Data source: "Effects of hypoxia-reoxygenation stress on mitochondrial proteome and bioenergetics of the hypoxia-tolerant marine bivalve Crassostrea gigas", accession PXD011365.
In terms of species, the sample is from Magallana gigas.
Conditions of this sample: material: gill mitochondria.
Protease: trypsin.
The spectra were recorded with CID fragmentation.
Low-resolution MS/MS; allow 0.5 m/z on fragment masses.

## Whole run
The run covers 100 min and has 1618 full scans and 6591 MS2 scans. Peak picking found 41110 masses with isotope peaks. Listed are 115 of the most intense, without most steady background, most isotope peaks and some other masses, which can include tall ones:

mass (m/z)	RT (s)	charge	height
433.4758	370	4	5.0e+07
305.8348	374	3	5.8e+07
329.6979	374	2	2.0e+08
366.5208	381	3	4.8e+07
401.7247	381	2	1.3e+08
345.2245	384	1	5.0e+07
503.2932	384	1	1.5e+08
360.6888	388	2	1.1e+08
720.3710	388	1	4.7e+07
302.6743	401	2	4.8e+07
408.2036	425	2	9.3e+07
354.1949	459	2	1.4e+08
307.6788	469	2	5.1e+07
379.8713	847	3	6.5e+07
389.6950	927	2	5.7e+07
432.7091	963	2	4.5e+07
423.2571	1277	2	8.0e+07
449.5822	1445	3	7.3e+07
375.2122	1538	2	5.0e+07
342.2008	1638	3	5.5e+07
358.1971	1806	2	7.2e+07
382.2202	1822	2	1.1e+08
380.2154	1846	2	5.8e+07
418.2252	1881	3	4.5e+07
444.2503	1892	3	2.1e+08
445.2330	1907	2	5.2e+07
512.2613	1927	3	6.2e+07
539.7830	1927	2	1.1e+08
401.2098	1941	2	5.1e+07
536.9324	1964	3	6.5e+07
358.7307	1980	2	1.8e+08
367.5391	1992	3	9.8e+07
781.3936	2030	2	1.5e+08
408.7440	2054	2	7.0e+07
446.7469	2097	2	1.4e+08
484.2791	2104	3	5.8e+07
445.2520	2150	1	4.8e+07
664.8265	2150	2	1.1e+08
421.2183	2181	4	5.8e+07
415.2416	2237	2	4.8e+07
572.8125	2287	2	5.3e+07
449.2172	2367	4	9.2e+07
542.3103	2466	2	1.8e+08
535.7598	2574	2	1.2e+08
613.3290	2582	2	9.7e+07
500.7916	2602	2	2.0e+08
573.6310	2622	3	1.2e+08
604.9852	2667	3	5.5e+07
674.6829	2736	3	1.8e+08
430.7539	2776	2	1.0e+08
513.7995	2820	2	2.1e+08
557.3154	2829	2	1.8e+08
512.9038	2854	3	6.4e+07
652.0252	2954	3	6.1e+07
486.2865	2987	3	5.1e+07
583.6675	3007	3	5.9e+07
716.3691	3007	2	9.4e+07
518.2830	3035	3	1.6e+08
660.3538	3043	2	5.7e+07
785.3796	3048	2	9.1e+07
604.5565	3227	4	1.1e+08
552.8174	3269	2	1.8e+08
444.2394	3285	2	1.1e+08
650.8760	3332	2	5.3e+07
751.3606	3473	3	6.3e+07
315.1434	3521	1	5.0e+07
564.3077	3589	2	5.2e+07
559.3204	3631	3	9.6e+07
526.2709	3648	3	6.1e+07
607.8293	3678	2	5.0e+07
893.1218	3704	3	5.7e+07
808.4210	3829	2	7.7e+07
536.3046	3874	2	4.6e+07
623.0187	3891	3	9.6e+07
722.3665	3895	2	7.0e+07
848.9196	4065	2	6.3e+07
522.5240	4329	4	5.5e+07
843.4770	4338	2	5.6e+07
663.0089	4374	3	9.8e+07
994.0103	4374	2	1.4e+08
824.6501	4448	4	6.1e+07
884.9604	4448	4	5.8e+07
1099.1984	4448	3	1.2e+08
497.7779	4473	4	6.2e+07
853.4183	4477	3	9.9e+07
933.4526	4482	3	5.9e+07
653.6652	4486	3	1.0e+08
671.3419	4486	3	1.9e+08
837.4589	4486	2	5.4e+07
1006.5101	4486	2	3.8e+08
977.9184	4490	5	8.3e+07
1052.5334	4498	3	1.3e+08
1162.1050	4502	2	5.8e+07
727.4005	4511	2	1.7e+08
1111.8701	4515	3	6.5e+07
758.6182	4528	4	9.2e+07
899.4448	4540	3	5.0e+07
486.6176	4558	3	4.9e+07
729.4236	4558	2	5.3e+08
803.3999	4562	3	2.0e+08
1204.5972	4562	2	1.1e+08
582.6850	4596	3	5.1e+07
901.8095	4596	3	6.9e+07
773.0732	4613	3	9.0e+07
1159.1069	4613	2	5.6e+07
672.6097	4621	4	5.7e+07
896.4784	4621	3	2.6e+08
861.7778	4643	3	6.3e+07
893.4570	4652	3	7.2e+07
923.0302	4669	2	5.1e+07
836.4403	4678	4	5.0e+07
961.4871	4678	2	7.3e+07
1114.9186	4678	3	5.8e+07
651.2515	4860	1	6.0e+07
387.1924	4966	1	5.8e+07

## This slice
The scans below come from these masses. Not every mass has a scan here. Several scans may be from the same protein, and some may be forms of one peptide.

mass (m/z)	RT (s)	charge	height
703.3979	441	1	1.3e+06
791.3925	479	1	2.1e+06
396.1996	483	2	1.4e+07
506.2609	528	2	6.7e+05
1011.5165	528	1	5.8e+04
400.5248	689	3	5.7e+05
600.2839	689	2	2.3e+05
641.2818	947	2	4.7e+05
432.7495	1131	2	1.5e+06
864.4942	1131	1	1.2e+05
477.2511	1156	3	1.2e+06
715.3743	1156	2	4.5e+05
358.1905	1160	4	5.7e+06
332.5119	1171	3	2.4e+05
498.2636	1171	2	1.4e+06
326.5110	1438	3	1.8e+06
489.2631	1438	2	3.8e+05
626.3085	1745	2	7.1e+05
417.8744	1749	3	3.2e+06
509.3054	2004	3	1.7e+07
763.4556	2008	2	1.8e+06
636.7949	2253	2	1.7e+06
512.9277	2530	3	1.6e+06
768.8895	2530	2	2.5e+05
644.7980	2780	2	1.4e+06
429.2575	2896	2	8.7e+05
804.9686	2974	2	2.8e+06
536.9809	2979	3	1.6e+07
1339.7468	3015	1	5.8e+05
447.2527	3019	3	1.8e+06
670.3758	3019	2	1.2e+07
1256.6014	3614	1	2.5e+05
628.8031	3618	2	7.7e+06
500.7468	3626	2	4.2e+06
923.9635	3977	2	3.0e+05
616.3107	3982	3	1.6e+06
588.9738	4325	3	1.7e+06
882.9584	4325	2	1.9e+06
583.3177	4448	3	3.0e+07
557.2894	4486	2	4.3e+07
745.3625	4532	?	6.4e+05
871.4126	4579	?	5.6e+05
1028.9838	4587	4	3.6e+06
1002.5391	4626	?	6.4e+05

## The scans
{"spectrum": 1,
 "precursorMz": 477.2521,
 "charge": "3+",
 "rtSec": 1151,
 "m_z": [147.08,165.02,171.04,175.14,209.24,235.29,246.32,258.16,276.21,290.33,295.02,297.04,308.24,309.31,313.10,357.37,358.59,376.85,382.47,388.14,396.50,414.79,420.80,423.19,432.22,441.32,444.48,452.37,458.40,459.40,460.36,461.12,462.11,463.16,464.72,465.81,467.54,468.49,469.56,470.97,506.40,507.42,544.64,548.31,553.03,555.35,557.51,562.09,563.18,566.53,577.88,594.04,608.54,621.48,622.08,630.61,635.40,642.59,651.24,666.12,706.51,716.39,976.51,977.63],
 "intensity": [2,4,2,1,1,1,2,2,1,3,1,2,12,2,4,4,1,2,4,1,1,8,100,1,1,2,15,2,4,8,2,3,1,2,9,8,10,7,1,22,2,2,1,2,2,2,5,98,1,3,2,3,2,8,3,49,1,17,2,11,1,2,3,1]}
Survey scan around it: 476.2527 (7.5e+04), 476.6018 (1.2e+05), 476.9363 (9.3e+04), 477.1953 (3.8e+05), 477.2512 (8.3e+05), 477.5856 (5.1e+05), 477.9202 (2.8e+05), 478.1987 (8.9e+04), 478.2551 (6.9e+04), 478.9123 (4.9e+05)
Interpretation: VAHPSYRETLEK
Assignment confidence: high, 99%
Alternative assignments: none found
From: 4-hydroxybutyrate coenzyme A transferase (CGI_10010890, K1QUX6, Magallana gigas)
Ions assigned:
308.24  b3
420.80  y10+++
444.48  y11+++
470.97  b8++
562.09  y9++
621.48  y10-H2O++
630.61  y10++
642.59  b11++
666.12  y11++

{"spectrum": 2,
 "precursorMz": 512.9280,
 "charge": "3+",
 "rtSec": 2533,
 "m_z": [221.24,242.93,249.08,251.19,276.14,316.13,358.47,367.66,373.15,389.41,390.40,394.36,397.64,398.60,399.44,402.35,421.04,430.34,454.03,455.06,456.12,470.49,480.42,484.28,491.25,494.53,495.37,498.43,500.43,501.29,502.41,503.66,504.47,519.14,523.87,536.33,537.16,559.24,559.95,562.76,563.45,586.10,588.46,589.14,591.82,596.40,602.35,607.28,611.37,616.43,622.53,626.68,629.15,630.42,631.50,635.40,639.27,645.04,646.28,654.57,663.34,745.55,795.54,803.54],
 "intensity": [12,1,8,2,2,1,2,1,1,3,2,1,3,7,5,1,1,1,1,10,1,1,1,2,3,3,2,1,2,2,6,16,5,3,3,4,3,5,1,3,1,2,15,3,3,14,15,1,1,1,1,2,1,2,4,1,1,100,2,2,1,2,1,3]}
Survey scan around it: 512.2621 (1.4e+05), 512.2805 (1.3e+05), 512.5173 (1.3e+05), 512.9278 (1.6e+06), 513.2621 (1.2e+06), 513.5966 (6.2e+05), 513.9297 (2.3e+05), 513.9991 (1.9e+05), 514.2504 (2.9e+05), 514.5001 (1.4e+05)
Interpretation: TFLESRPAVMEEK
Assignment confidence: high, 99%
Alternative assignments: none found
From: allantoinase (CGI_10010133, K1QG77, Magallana gigas)
Ions assigned:
221.24  a2
249.08  b2
276.14  y2
491.25  b4
523.87  y9++
536.33  y4
588.46  y10++
631.50  b11++
645.04  y11++
803.54  y7

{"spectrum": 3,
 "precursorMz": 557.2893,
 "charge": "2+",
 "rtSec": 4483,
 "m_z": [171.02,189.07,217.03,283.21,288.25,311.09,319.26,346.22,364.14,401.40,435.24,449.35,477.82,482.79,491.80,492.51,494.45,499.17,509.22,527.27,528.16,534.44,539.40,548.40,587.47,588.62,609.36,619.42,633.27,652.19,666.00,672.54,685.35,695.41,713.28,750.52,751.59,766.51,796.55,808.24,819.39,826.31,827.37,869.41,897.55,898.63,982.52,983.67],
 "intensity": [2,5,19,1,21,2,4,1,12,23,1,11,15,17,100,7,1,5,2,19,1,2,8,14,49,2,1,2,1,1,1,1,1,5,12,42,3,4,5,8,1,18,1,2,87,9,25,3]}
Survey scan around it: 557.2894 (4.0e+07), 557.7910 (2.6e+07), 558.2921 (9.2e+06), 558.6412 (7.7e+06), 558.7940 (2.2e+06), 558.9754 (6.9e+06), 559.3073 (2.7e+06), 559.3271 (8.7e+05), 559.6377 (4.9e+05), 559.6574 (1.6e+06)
Interpretation: SEFYWLRL
Assignment confidence: high, 99%
Alternative assignments: none found
From: Mitochondrial-processing peptidase subunit beta (A0A8W8LKQ2, Magallana gigas)
Ions assigned:
189.07  a2
217.03  b2
288.25  y2
364.14  b3
401.40  y3
449.35  y6++
491.80  b7++
499.17  a4
509.22  b4-H2O
527.27  b4
528.16  b4 M+1
548.40  precursor-H2O++
587.47  y4
588.62  y4 M+1
695.41  b5-H2O
713.28  b5
750.52  y5
751.59  y5 M+1
808.24  b6-H2O
826.31  b6
827.37  b6 M+1
897.55  y6
898.63  y6 M+1
982.52  b7
983.67  b7 M+1

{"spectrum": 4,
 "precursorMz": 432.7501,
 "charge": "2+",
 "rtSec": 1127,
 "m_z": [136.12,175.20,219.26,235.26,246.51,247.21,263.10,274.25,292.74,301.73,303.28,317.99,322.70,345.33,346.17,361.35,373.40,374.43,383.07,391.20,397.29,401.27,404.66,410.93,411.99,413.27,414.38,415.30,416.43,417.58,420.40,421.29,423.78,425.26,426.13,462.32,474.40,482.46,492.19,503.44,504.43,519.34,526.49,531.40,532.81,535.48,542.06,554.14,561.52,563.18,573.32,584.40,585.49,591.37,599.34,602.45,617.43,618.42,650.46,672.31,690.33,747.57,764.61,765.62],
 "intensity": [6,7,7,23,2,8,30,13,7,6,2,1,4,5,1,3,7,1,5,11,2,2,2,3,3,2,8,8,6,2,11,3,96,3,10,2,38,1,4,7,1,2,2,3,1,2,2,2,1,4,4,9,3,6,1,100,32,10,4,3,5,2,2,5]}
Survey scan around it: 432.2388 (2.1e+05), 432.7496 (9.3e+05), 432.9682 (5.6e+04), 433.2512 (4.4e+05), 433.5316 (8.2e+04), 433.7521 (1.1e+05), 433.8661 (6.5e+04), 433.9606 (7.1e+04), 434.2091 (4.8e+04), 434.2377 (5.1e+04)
Interpretation: VYQTVVR
Assignment confidence: fairly high, 90%
Alternative assignments: none found
From: allantoinase (CGI_10010133, K1QG77, Magallana gigas)
Ions assigned:
136.12  imm Y
175.20  y1
235.26  a2
263.10  b2
274.25  y2
301.73  y5++
391.20  b3
423.78  precursor-H2O++
474.40  y4
573.32  b5-H2O
584.40  y5-H2O
591.37  b5
602.45  y5
765.62  y6

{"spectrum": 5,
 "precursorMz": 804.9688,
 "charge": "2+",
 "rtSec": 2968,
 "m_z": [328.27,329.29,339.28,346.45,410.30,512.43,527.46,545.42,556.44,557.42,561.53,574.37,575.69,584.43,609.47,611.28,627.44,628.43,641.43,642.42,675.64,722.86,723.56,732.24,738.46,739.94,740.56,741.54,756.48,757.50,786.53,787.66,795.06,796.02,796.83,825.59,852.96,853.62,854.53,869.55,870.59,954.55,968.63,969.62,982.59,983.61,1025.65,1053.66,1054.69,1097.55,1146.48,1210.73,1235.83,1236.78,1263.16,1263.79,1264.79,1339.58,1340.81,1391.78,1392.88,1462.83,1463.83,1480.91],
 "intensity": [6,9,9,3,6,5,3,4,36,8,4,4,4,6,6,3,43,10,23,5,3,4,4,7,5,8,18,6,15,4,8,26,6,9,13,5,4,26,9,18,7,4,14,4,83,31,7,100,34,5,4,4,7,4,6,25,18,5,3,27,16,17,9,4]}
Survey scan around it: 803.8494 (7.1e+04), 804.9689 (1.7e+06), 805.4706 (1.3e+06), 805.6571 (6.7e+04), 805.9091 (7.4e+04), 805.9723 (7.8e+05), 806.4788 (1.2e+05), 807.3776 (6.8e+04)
Interpretation: LREIEVIEAPIQAK
Assignment confidence: high, 99%
Alternative assignments: none found
From: 4-hydroxybutyrate coenzyme A transferase (CGI_10010890, K1QUX6, Magallana gigas)
Ions assigned:
328.27  y3-H2O
329.29  y3-NH3
512.43  b4
556.44  y5
557.42  y5 M+1
609.47  y6-H2O
627.44  y6
628.43  y6 M+1
641.43  b5
642.42  b5 M+1
738.46  y7-H2O
740.56  b6
741.54  b6 M+1
756.48  y7
757.50  y7 M+1
796.02  precursor-H2O++
796.83  precursor-NH3++
825.59  a7
853.62  b7
854.53  b7 M+1
869.55  y8
870.59  y8 M+1
968.63  y9
969.62  y9 M+1
982.59  b8
983.61  b8 M+1
1025.65  a9
1053.66  b9
1054.69  b9 M+1
1097.55  y10
1210.73  y11
1235.83  a11
1263.79  b11
1264.79  b11 M+1
1391.78  b12
1392.88  b12 M+1
1462.83  b13
1463.83  b13 M+1

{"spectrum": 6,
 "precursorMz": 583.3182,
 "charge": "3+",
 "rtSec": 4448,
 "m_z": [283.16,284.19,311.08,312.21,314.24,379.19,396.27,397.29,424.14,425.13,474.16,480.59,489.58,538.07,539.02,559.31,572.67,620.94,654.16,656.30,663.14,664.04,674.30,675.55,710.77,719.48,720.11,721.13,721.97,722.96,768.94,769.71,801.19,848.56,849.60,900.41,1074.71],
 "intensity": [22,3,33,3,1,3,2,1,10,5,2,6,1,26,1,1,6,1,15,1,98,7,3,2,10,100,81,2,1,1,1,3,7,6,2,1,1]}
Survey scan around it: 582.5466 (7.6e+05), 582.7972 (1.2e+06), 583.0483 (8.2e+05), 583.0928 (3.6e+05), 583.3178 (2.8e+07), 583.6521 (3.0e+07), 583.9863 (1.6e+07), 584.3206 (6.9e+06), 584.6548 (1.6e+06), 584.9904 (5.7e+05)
Interpretation: FYIYSPEPLHALLGK
Assignment confidence: fairly high, 90%
Alternative assignments: none found
From: 4-hydroxybutyrate coenzyme A transferase (CGI_10010890, K1QUX6, Magallana gigas)
Ions assigned:
283.16  a2
311.08  b2
396.27  a3
424.14  b3
538.07  y10++
654.16  y12-H2O++ or y12-NH3++
663.14  y12++
674.30  b5
710.77  y13-H2O++ or y13-NH3++
719.48  y13++
848.56  y8
849.60  y8 M+1
900.41  b7

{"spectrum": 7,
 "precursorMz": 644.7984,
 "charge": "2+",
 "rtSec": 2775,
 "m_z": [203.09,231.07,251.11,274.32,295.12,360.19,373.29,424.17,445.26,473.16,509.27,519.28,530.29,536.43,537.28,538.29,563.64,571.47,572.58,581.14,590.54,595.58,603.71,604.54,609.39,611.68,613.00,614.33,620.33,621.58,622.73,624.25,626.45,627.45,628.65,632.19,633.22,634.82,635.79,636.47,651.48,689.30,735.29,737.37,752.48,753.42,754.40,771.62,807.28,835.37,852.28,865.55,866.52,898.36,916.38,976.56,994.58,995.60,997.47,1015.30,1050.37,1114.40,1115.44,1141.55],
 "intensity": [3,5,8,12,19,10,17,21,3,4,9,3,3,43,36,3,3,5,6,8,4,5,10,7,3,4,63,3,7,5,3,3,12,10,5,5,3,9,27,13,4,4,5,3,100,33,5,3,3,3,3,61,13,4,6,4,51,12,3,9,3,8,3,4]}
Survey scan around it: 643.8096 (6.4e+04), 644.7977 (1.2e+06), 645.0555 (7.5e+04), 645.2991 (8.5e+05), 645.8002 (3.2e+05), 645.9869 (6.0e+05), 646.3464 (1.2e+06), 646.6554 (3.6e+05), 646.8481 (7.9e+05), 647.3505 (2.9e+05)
Interpretation: M(ox)M(ox)EITDYVVR
Assignment confidence: high, 99%
Alternative assignments: none found
From: Mitochondrial-processing peptidase subunit beta (A0A8W8LKQ2, Magallana gigas)
Ions assigned:
274.32  y2
295.12  b2
373.29  y3
424.17  b3
509.27  a4
519.28  b4-H2O
536.43  y4
571.47  y9++
620.33  b5-H2O
635.79  precursor-H2O++
651.48  y5
735.29  b6-H2O
752.48  y6
865.55  y7
866.52  y7 M+1
898.36  b7-H2O
916.38  b7
976.56  y8-H2O
994.58  y8
995.60  y8 M+1
997.47  b8-H2O
1114.40  b9
1115.44  b9 M+1
1141.55  y9

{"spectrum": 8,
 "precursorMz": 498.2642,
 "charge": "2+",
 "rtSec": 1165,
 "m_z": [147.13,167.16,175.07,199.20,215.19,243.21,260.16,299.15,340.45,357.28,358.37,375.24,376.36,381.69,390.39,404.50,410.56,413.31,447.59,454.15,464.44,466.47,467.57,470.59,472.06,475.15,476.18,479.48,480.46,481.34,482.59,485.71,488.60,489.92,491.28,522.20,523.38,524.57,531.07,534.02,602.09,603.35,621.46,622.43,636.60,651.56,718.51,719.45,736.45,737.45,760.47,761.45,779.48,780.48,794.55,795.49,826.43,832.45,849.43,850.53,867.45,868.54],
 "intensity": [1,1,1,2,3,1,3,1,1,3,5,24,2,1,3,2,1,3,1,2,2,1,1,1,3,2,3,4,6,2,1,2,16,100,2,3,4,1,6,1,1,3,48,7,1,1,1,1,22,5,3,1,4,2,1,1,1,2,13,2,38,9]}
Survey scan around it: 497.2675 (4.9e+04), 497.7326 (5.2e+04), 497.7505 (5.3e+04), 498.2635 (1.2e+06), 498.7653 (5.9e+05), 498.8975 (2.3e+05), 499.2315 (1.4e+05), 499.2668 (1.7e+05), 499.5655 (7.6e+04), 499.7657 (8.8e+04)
Interpretation: KMDPTYIK
Assignment confidence: high, 99%
Alternative assignments: none found
From: Beta-galactosidase (CGI_10003299, K1Q019, Magallana gigas)
Ions assigned:
357.28  b3-H2O
375.24  b3
376.36  b3 M+1
603.35  y5-H2O
621.46  y5
622.43  y5 M+1
736.45  y6
737.45  y6 M+1
849.43  b7
850.53  b7 M+1
867.45  y7
868.54  y7 M+1

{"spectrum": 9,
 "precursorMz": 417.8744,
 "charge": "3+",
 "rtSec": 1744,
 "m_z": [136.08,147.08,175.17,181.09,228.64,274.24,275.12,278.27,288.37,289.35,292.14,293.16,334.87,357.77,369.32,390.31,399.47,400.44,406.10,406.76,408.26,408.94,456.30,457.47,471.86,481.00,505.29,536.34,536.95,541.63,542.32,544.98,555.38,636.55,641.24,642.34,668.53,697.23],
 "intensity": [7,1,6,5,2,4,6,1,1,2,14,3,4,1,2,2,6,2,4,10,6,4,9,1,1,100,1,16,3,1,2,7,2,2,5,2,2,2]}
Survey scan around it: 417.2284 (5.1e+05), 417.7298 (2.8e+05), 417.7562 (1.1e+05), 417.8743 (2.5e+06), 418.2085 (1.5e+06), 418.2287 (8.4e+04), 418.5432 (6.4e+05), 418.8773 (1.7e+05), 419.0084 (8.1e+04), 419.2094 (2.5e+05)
Interpretation: YQYELVSHGR
Assignment confidence: high, 99%
Alternative assignments: none found
From: CUB domain-containing protein (CGI_10018548, K1QZK9, Magallana gigas)
Ions assigned:
175.17  y1
274.24  b2-H2O
275.12  b2-NH3
292.14  b2
334.87  y6++
399.47  y7++
456.30  y4
457.47  y4 M+1
481.00  y8++
544.98  y9++
555.38  y5
668.53  y6
697.23  b5

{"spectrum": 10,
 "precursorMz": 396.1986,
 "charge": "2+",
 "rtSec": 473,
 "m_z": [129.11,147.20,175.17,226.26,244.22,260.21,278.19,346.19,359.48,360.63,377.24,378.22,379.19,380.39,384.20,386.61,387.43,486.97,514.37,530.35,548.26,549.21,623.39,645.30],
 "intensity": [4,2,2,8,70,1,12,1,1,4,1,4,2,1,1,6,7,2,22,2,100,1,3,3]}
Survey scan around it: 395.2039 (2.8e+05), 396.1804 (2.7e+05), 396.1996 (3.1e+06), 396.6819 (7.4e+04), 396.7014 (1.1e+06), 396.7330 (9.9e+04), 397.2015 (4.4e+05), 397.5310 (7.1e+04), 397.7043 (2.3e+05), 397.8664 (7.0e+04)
Interpretation: APYTDPK
Assignment confidence: fairly high, 85%
Alternative assignments: none found
From: 4-hydroxybutyrate coenzyme A transferase (CGI_10010890, K1QUX6, Magallana gigas)
Ions assigned:
129.11  y1-H2O
147.20  y1
226.26  y2-H2O
244.22  y2
360.63  y6++
387.43  precursor-H2O++
530.35  b5-H2O
548.26  b5
549.21  b5 M+1
623.39  y5
645.30  b6

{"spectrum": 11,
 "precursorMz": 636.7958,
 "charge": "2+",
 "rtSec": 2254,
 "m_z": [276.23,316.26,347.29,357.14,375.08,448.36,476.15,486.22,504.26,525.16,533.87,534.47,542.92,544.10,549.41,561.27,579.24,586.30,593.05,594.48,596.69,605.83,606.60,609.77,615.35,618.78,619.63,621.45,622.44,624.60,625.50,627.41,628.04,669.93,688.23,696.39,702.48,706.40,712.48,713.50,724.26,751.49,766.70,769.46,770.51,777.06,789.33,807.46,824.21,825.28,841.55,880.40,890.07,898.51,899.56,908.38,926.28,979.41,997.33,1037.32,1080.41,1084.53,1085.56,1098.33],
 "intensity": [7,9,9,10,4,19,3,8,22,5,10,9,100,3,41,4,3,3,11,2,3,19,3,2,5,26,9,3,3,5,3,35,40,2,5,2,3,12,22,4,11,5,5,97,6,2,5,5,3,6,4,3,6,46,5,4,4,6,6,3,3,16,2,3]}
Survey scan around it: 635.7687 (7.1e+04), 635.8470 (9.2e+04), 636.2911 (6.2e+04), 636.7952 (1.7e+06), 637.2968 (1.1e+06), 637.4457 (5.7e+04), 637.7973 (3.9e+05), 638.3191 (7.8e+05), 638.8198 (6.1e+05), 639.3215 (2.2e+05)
Interpretation: TSWEGYTTATR
Assignment confidence: high, 99%
Alternative assignments: none found
From: allantoinase (CGI_10010133, K1QG77, Magallana gigas)
Ions assigned:
276.23  y2
347.29  y3
357.14  b3-H2O
448.36  y4
486.22  b4-H2O
504.26  b4
533.87  y9-H2O++
542.92  y9++
549.41  y5
561.27  b5
586.30  y10++
628.04  precursor-H2O++
696.39  a6
706.40  b6-H2O
712.48  y6
713.50  y6 M+1
724.26  b6
751.49  y7-H2O
769.46  y7
770.51  y7 M+1
807.46  b7-H2O
880.40  y8-H2O
898.51  y8
899.56  y8 M+1
908.38  b8-H2O
979.41  b9-H2O
1084.53  y9
1085.56  y9 M+1

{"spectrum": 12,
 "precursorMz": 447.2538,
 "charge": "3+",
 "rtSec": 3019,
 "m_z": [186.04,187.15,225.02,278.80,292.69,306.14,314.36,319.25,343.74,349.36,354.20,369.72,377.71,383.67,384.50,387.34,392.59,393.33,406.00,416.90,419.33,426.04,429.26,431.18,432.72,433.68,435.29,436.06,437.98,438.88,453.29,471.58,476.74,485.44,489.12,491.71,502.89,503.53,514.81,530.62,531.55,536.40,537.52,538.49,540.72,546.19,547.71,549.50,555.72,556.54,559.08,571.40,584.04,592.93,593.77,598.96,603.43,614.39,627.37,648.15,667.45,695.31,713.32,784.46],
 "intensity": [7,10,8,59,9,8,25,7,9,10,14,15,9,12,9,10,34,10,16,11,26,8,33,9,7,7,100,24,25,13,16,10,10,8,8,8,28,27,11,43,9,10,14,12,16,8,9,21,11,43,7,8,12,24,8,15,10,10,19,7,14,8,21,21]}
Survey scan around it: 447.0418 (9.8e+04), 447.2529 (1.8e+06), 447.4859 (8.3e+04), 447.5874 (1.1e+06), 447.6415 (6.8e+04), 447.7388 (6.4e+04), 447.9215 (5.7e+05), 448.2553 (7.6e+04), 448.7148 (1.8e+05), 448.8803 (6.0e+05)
Against scan 5, this peptide measures about 269.18 Da lighter. The peaks in common include that scan's y5 and y6. Moved by the same mass: scan 5's b8 to 713.32 (b6 here), b9 to 784.46 (b7 here).
Interpretation: EIEVIEAPIQAK
Assignment confidence: fairly high, 90%
Alternative assignments: none found
From: 4-hydroxybutyrate coenzyme A transferase (CGI_10010890, K1QUX6, Magallana gigas)
Ions assigned:
225.02  b2-H2O
278.80  y5++
314.36  y6++
354.20  b3-H2O
392.59  b7++
435.29  y8++
453.29  b4-H2O
549.50  y10++
556.54  y5
627.37  y6
713.32  b6
784.46  b7

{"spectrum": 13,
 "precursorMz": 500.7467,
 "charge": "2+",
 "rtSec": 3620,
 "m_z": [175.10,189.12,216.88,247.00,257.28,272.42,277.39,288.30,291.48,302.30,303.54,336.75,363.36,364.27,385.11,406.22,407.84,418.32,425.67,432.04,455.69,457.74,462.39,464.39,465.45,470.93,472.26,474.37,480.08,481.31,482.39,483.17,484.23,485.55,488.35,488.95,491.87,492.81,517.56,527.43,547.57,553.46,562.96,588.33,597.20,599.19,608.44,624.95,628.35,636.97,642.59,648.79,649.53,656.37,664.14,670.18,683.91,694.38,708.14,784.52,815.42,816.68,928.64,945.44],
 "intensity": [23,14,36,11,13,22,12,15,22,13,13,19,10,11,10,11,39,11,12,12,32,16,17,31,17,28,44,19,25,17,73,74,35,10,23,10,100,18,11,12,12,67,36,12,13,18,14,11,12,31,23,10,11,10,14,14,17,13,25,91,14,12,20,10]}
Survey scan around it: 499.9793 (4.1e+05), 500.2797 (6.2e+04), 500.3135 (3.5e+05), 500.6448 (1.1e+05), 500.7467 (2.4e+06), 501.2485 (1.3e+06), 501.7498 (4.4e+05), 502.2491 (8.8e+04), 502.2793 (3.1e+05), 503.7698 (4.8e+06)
Against scan 3, this peptide measures about 113.09 Da lighter. Shared peaks include that scan's b2 and b3. Moved by the same mass: scan 3's y2 to 175.10 (y1 here), y3 to 288.30 (y2 here), y4 to 474.37 (y3 here), y6 to 784.52 (y5 here).
Interpretation: SEFYWLR
Assignment confidence: fairly high, 90%
Alternative assignments: none found
From: Mitochondrial-processing peptidase subunit beta (A0A8W8LKQ2, Magallana gigas)
Ions assigned:
175.10  y1
189.12  a2
216.88  b2
288.30  y2
364.27  b3
474.37  y3
491.87  precursor-H2O++
784.52  y5

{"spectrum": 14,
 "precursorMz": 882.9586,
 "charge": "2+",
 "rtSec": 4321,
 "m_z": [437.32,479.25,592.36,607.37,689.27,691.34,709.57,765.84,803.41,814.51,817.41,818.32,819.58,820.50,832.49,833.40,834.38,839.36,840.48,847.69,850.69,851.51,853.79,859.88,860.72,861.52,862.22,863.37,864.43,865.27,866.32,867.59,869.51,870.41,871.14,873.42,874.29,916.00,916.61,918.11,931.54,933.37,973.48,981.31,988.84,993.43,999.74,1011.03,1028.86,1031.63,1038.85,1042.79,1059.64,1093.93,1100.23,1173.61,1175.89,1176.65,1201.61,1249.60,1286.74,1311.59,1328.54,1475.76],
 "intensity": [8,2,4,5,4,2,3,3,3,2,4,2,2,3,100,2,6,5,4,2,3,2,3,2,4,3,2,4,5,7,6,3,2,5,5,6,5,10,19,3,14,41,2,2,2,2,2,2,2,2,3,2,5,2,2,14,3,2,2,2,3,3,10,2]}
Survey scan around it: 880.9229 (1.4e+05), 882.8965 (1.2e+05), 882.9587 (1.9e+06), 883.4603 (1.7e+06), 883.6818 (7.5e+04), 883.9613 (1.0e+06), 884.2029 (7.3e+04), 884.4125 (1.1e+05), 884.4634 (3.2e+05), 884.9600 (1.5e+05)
Interpretation: AYLMINQVPQGIFDR
Assignment confidence: high, 99%
Alternative assignments: none found
From: Beta-galactosidase (CGI_10003299, K1Q019, Magallana gigas)
Ions assigned:
437.32  y3
479.25  b4
592.36  b5
607.37  y5
689.27  b6-NH3
709.57  y12++
817.41  b7-NH3
818.32  b7-NH3 M+1
832.49  y7
833.40  y7 M+1
834.38  b7
916.61  b8-NH3
931.54  y8
933.37  b8
1059.64  y9
1173.61  y10
1286.74  y11
1475.76  b13

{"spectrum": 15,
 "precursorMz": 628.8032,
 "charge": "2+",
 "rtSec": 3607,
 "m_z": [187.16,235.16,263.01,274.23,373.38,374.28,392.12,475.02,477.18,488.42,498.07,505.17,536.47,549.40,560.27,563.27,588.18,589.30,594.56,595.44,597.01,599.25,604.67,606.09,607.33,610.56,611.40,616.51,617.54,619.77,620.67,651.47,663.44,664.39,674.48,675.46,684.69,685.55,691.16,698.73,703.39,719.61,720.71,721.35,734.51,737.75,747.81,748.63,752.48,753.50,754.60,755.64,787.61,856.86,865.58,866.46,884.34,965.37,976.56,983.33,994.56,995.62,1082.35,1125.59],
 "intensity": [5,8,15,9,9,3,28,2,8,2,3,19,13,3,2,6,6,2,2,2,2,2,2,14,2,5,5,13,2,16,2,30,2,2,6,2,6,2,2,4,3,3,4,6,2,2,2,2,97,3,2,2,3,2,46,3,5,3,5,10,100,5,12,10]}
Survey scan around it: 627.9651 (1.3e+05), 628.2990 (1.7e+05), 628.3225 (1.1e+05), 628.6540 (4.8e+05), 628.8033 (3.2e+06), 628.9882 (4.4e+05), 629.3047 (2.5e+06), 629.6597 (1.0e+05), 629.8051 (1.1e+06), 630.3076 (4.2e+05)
Compared with scan 7, this peptide measures about 31.99 Da lighter. Recurring here: that scan's y2, y3, y4, y5, y6, y7 and y8. Shifted by that mass: that scan's b2 to 263.01, b3 to 392.12, b7 to 884.34, b9 to 1082.35.
Interpretation: MMEITDYVVR
Assignment confidence: high, 99%
Alternative assignments: none found
From: Mitochondrial-processing peptidase subunit beta (A0A8W8LKQ2, Magallana gigas)
Ions assigned:
235.16  a2
263.01  b2
274.23  y2
373.38  y3
392.12  b3
477.18  a4
505.17  b4
536.47  y4
588.18  b5-H2O
589.30  b5-H2O M+1
606.09  b5
619.77  precursor-H2O++
651.47  y5
703.39  b6-H2O
721.35  b6
734.51  y6-H2O
752.48  y6
753.50  y6 M+1
865.58  y7
884.34  b7
965.37  b8-H2O
976.56  y8-H2O
983.33  b8
994.56  y8
995.62  y8 M+1
1082.35  b9
1125.59  y9

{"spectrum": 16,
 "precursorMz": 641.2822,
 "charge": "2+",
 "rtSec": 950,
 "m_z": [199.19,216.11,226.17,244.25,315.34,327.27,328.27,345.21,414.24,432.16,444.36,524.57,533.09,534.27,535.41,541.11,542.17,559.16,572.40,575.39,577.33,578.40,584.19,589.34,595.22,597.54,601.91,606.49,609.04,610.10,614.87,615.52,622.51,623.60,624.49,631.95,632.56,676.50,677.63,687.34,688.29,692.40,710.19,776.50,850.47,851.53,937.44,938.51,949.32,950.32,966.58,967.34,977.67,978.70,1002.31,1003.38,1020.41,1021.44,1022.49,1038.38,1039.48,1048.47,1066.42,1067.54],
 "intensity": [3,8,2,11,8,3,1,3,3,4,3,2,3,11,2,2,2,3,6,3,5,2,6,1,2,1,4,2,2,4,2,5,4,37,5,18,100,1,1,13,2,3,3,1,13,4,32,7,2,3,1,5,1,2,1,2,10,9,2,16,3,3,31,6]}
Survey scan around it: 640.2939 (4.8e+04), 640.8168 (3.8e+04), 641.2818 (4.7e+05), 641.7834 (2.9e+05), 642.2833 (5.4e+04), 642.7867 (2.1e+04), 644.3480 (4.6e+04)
Interpretation: NTESYDQEAPK
Assignment confidence: high, 99%
Alternative assignments: none found
From: Methyltransferase domain-containing protein (CGI_10009356, K1QCG1, Magallana gigas)
Ions assigned:
199.19  b2-NH3
216.11  b2
244.25  y2
315.34  y3
327.27  b3-H2O
345.21  b3
414.24  b4-H2O
432.16  b4
444.36  y4
572.40  y5
577.33  b5-H2O
578.40  b5-H2O M+1
595.22  b5
632.56  precursor-H2O++
687.34  y6
688.29  y6 M+1
692.40  b6-H2O
710.19  b6
850.47  y7
851.53  y7 M+1
937.44  y8
938.51  y8 M+1
949.32  b8-H2O
950.32  b8-NH3
967.34  b8
1020.41  b9-H2O
1038.38  b9
1039.48  b9 M+1
1048.47  y9-H2O
1066.42  y9
1067.54  y9 M+1

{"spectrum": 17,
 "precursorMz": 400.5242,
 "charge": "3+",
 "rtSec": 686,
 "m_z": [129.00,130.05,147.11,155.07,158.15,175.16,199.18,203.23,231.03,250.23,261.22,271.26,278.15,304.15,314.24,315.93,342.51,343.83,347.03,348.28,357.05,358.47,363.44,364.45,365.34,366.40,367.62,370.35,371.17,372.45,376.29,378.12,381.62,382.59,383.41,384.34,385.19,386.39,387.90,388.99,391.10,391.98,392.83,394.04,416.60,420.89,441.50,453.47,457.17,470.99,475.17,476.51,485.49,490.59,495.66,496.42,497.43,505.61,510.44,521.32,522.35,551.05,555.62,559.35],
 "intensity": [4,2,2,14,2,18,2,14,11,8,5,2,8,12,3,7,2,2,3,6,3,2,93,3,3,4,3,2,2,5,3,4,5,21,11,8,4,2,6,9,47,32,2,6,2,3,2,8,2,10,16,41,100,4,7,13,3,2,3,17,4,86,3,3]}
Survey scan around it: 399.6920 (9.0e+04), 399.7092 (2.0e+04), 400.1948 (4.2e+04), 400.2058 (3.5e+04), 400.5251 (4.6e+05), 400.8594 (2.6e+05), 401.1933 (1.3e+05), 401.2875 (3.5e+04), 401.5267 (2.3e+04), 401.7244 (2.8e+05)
Interpretation: VMEDSKYAEK
Assignment confidence: fairly high, 95%
Alternative assignments: none found
From: CUB domain-containing protein (CGI_10018548, K1QZK9, Magallana gigas)
Ions assigned:
147.11  y1
203.23  a2
231.03  b2
363.44  y6++
475.17  b4
485.49  y8++
551.05  y9++

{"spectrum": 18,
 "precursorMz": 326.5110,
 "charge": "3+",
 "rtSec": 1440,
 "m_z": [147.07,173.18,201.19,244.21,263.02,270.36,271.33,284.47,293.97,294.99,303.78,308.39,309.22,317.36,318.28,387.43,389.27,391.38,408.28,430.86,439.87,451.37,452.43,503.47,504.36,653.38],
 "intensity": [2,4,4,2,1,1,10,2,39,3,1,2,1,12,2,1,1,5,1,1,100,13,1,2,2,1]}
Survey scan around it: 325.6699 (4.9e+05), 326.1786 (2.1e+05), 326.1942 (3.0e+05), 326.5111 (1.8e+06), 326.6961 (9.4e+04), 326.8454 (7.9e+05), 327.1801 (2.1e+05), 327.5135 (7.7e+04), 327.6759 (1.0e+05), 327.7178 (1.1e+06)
Interpretation: VPKEYWR
Assignment confidence: high, 99%
Alternative assignments: none found
From: Beta-galactosidase (CGI_10003299, K1Q019, Magallana gigas)
Ions assigned:
293.97  y6+++
391.38  y5++
439.87  y6++

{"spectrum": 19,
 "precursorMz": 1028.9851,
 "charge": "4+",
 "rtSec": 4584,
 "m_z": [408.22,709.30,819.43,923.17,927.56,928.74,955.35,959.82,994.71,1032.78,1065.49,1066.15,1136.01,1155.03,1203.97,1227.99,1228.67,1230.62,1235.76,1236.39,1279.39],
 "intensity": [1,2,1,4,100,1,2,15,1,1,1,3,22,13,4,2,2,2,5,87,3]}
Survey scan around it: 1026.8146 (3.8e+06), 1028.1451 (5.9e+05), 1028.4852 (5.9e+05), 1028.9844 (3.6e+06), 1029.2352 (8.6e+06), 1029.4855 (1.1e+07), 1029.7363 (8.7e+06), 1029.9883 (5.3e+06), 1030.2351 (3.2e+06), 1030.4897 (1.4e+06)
Interpretation: DYEPFGPLVNSEFYPGWLDHWGYPHSTVNLDVFSK
Assignment confidence: fairly high, 90%
Alternative assignments: none found
From: Beta-galactosidase (CGI_10003299, K1Q019, Magallana gigas)
Ions assigned:
408.22  b3
709.30  b6
959.82  y24-H2O+++ or y24-NH3+++
1136.01  b29+++ or y29+++
1155.03  y30+++
1203.97  y31+++
1227.99  y21++
1236.39  y32+++
1279.39  y33+++

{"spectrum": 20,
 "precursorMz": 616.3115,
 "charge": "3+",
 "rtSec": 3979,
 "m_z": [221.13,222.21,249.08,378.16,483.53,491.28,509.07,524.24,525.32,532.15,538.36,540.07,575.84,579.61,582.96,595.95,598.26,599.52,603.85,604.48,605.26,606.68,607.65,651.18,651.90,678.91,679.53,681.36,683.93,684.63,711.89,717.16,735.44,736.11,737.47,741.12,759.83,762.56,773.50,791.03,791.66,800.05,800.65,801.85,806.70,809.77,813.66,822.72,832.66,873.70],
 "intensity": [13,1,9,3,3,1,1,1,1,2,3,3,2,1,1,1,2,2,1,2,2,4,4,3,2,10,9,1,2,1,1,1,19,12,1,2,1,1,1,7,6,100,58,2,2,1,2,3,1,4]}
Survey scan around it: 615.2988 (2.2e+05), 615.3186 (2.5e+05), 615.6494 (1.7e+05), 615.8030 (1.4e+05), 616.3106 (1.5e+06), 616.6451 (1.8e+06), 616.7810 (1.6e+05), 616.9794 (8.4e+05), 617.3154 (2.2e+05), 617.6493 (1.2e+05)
Interpretation: TFEIDYLGNTFVKDGK
Assignment confidence: high, 99%
Alternative assignments: none found
From: Beta-galactosidase (CGI_10003299, K1Q019, Magallana gigas)
Ions assigned:
221.13  a2
249.08  b2
378.16  b3
483.53  y9++
540.07  y10++
678.91  y12++
735.44  y13++
791.03  y14-H2O++
800.05  y14++
822.72  b14++
873.70  y15++

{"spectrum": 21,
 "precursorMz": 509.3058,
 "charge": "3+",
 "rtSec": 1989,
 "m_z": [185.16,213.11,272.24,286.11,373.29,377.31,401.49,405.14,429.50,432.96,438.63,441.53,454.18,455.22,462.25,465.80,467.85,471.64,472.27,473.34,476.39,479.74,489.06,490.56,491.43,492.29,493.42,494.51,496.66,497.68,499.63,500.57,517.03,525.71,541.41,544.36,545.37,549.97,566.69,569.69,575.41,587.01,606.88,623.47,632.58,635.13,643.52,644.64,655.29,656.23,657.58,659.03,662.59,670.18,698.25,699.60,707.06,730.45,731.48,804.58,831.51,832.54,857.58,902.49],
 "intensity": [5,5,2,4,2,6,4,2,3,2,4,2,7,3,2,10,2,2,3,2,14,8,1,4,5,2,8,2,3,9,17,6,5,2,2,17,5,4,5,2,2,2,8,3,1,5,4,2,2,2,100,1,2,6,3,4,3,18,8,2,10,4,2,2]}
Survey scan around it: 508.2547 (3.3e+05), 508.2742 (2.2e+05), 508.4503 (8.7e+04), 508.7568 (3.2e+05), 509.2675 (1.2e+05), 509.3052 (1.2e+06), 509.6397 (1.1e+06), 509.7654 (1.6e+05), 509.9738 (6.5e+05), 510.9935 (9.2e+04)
Interpretation: IVTNLKPGAGVVTTR
Assignment confidence: high, 99%
Alternative assignments: none found
From: 4-hydroxybutyrate coenzyme A transferase (CGI_10010890, K1QUX6, Magallana gigas)
Ions assigned:
185.16  a2
213.11  b2
377.31  y3
429.50  y9++
465.80  y14-H2O+++
476.39  y4
493.42  y10++
549.97  y11++
606.88  y12++
657.58  y13++
707.06  y14++
857.58  y9

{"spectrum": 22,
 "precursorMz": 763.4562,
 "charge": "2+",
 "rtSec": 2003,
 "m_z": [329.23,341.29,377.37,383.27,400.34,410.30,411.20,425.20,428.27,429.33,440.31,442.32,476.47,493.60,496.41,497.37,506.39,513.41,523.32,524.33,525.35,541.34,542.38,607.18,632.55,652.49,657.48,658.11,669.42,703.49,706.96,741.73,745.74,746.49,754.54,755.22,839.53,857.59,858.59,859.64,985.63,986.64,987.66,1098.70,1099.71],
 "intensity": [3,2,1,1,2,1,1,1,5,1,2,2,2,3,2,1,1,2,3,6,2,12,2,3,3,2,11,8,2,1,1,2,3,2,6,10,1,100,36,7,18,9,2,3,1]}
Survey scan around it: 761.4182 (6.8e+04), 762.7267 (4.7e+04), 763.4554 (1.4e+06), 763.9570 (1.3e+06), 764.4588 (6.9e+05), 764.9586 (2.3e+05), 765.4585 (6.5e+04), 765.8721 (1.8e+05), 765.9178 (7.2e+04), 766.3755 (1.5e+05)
Interpretation: IVTNLKPGAGVVTTR
Assignment confidence: high, 99%
Alternative assignments: none found
From: 4-hydroxybutyrate coenzyme A transferase (CGI_10010890, K1QUX6, Magallana gigas)
Ions assigned:
428.27  b4
429.33  b4 M+1
513.41  a5
523.32  b5-H2O
524.33  b5-NH3
525.35  b5-NH3 M+1
541.34  b5
542.38  b5 M+1
632.55  y6
657.48  y13++
669.42  b6
754.54  precursor-H2O++
755.22  precursor-NH3++
857.59  y9
858.59  y9 M+1
985.63  y10
986.64  y10 M+1
1098.70  y11
1099.71  y11 M+1

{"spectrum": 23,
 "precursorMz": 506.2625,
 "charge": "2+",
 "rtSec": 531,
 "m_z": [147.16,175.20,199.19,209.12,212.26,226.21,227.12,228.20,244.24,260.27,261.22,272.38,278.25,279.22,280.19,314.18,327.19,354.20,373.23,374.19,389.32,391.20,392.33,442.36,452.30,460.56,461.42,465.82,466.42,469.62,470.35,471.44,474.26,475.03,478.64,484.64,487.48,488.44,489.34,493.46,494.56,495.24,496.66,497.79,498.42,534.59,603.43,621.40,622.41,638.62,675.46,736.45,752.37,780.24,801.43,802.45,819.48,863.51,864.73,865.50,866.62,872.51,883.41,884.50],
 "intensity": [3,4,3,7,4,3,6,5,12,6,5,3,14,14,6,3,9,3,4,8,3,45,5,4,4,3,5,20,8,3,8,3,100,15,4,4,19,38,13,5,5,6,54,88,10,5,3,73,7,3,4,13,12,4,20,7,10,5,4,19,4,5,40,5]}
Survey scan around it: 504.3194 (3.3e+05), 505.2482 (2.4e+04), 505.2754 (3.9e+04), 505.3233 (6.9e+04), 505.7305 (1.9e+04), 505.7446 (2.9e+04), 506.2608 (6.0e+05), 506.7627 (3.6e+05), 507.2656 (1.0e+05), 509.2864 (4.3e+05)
Compared with scan 8, the neutral mass is about 16.00 Da heavier. Recurring here: scan 8's y5 and y6. Shifted by that mass: scan 8's b3 to 391.20, b7 to 865.50, y7 to 883.41.
Interpretation: KM(ox)DPTYIK
Assignment confidence: high, 98%
Alternative assignments: none found
From: Beta-galactosidase (CGI_10003299, K1Q019, Magallana gigas)
Ions assigned:
147.16  y1
260.27  y2
373.23  b3-H2O
374.19  b3-NH3
391.20  b3
392.33  b3 M+1
488.44  b4
489.34  b4 M+1
603.43  y5-H2O
621.40  y5
622.41  y5 M+1
736.45  y6
752.37  b6
865.50  b7
866.62  b7 M+1
883.41  y7
884.50  y7 M+1

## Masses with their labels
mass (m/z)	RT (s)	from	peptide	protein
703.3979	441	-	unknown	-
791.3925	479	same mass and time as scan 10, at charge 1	APYTDPK	4-hydroxybutyrate coenzyme A transferase (K1QUX6)
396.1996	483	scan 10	APYTDPK	4-hydroxybutyrate coenzyme A transferase (K1QUX6)
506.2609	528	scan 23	KM(ox)DPTYIK	Beta-galactosidase (K1Q019)
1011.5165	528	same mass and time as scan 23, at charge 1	KM(ox)DPTYIK	Beta-galactosidase (K1Q019)
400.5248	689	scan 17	VMEDSKYAEK	CUB domain-containing protein (K1QZK9)
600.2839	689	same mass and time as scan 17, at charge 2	VMEDSKYAEK	CUB domain-containing protein (K1QZK9)
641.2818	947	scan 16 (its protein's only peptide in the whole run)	NTESYDQEAPK	Methyltransferase domain-containing protein (K1QCG1) (rests on one peptide)
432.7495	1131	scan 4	VYQTVVR	allantoinase (K1QG77)
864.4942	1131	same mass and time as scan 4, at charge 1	VYQTVVR	allantoinase (K1QG77)
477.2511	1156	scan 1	VAHPSYRETLEK	4-hydroxybutyrate coenzyme A transferase (K1QUX6)
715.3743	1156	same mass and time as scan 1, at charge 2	VAHPSYRETLEK	4-hydroxybutyrate coenzyme A transferase (K1QUX6)
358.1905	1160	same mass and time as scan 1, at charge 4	VAHPSYRETLEK	4-hydroxybutyrate coenzyme A transferase (K1QUX6)
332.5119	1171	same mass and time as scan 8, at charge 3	KMDPTYIK	Beta-galactosidase (K1Q019)
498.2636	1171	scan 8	KMDPTYIK	Beta-galactosidase (K1Q019)
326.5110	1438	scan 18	VPKEYWR	Beta-galactosidase (K1Q019)
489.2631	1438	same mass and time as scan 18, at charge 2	VPKEYWR	Beta-galactosidase (K1Q019)
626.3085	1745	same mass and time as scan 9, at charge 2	YQYELVSHGR	CUB domain-containing protein (K1QZK9)
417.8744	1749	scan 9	YQYELVSHGR	CUB domain-containing protein (K1QZK9)
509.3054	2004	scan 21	IVTNLKPGAGVVTTR	4-hydroxybutyrate coenzyme A transferase (K1QUX6)
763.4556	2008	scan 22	IVTNLKPGAGVVTTR	4-hydroxybutyrate coenzyme A transferase (K1QUX6)
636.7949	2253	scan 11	TSWEGYTTATR	allantoinase (K1QG77)
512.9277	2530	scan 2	TFLESRPAVMEEK	allantoinase (K1QG77)
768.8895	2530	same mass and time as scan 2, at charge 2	TFLESRPAVMEEK	allantoinase (K1QG77)
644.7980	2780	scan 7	M(ox)M(ox)EITDYVVR	Mitochondrial-processing peptidase subunit beta (A0A8W8LKQ2)
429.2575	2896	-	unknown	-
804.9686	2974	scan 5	LREIEVIEAPIQAK	4-hydroxybutyrate coenzyme A transferase (K1QUX6)
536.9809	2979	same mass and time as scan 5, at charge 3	LREIEVIEAPIQAK	4-hydroxybutyrate coenzyme A transferase (K1QUX6)
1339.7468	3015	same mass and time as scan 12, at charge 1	EIEVIEAPIQAK	4-hydroxybutyrate coenzyme A transferase (K1QUX6)
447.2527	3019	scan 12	EIEVIEAPIQAK	4-hydroxybutyrate coenzyme A transferase (K1QUX6)
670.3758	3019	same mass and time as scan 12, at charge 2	EIEVIEAPIQAK	4-hydroxybutyrate coenzyme A transferase (K1QUX6)
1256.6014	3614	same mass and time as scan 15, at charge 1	MMEITDYVVR	Mitochondrial-processing peptidase subunit beta (A0A8W8LKQ2)
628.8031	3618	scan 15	MMEITDYVVR	Mitochondrial-processing peptidase subunit beta (A0A8W8LKQ2)
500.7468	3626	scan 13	SEFYWLR	Mitochondrial-processing peptidase subunit beta (A0A8W8LKQ2)
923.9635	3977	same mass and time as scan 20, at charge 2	TFEIDYLGNTFVKDGK	Beta-galactosidase (K1Q019)
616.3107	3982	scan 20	TFEIDYLGNTFVKDGK	Beta-galactosidase (K1Q019)
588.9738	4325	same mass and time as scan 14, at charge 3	AYLMINQVPQGIFDR	Beta-galactosidase (K1Q019)
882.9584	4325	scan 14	AYLMINQVPQGIFDR	Beta-galactosidase (K1Q019)
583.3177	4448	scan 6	FYIYSPEPLHALLGK	4-hydroxybutyrate coenzyme A transferase (K1QUX6)
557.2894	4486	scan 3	SEFYWLRL	Mitochondrial-processing peptidase subunit beta (A0A8W8LKQ2)
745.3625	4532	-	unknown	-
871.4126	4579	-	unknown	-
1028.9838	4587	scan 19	DYEPFGPLVNSEFYPGWLDHWGYPHSTVNLDVFSK	Beta-galactosidase (K1Q019)
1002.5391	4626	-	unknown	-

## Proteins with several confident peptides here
- Scans 1, 5, 6, 10, 12, 21 and 22: 6 peptides of 4-hydroxybutyrate coenzyme A transferase (CGI_10010890, K1QUX6, Magallana gigas). These scans cover residues 25-39, 84-104, 412-426 and 456-467 of its 479 residues.
- Scans 2, 4 and 11: 3 peptides of allantoinase (CGI_10010133, K1QG77, Magallana gigas). These scans cover residues 72-82, 205-217 and 420-426 of its 457 residues.
- Scans 3, 7, 13 and 15: 3 peptides of Mitochondrial-processing peptidase subunit beta (A0A8W8LKQ2, Magallana gigas). These scans cover residues 363-372 and 471-478 of its 478 residues.
- Scans 8, 14, 18, 19, 20 and 23: 5 peptides of Beta-galactosidase (CGI_10003299, K1Q019, Magallana gigas). These scans cover residues 19-34, 48-54, 138-145, 305-339 and 491-505 of its 706 residues.
- Scans 9 and 17: 2 peptides of CUB domain-containing protein (CGI_10018548, K1QZK9, Magallana gigas). These scans cover residues 114-123 and 193-202 of its 370 residues.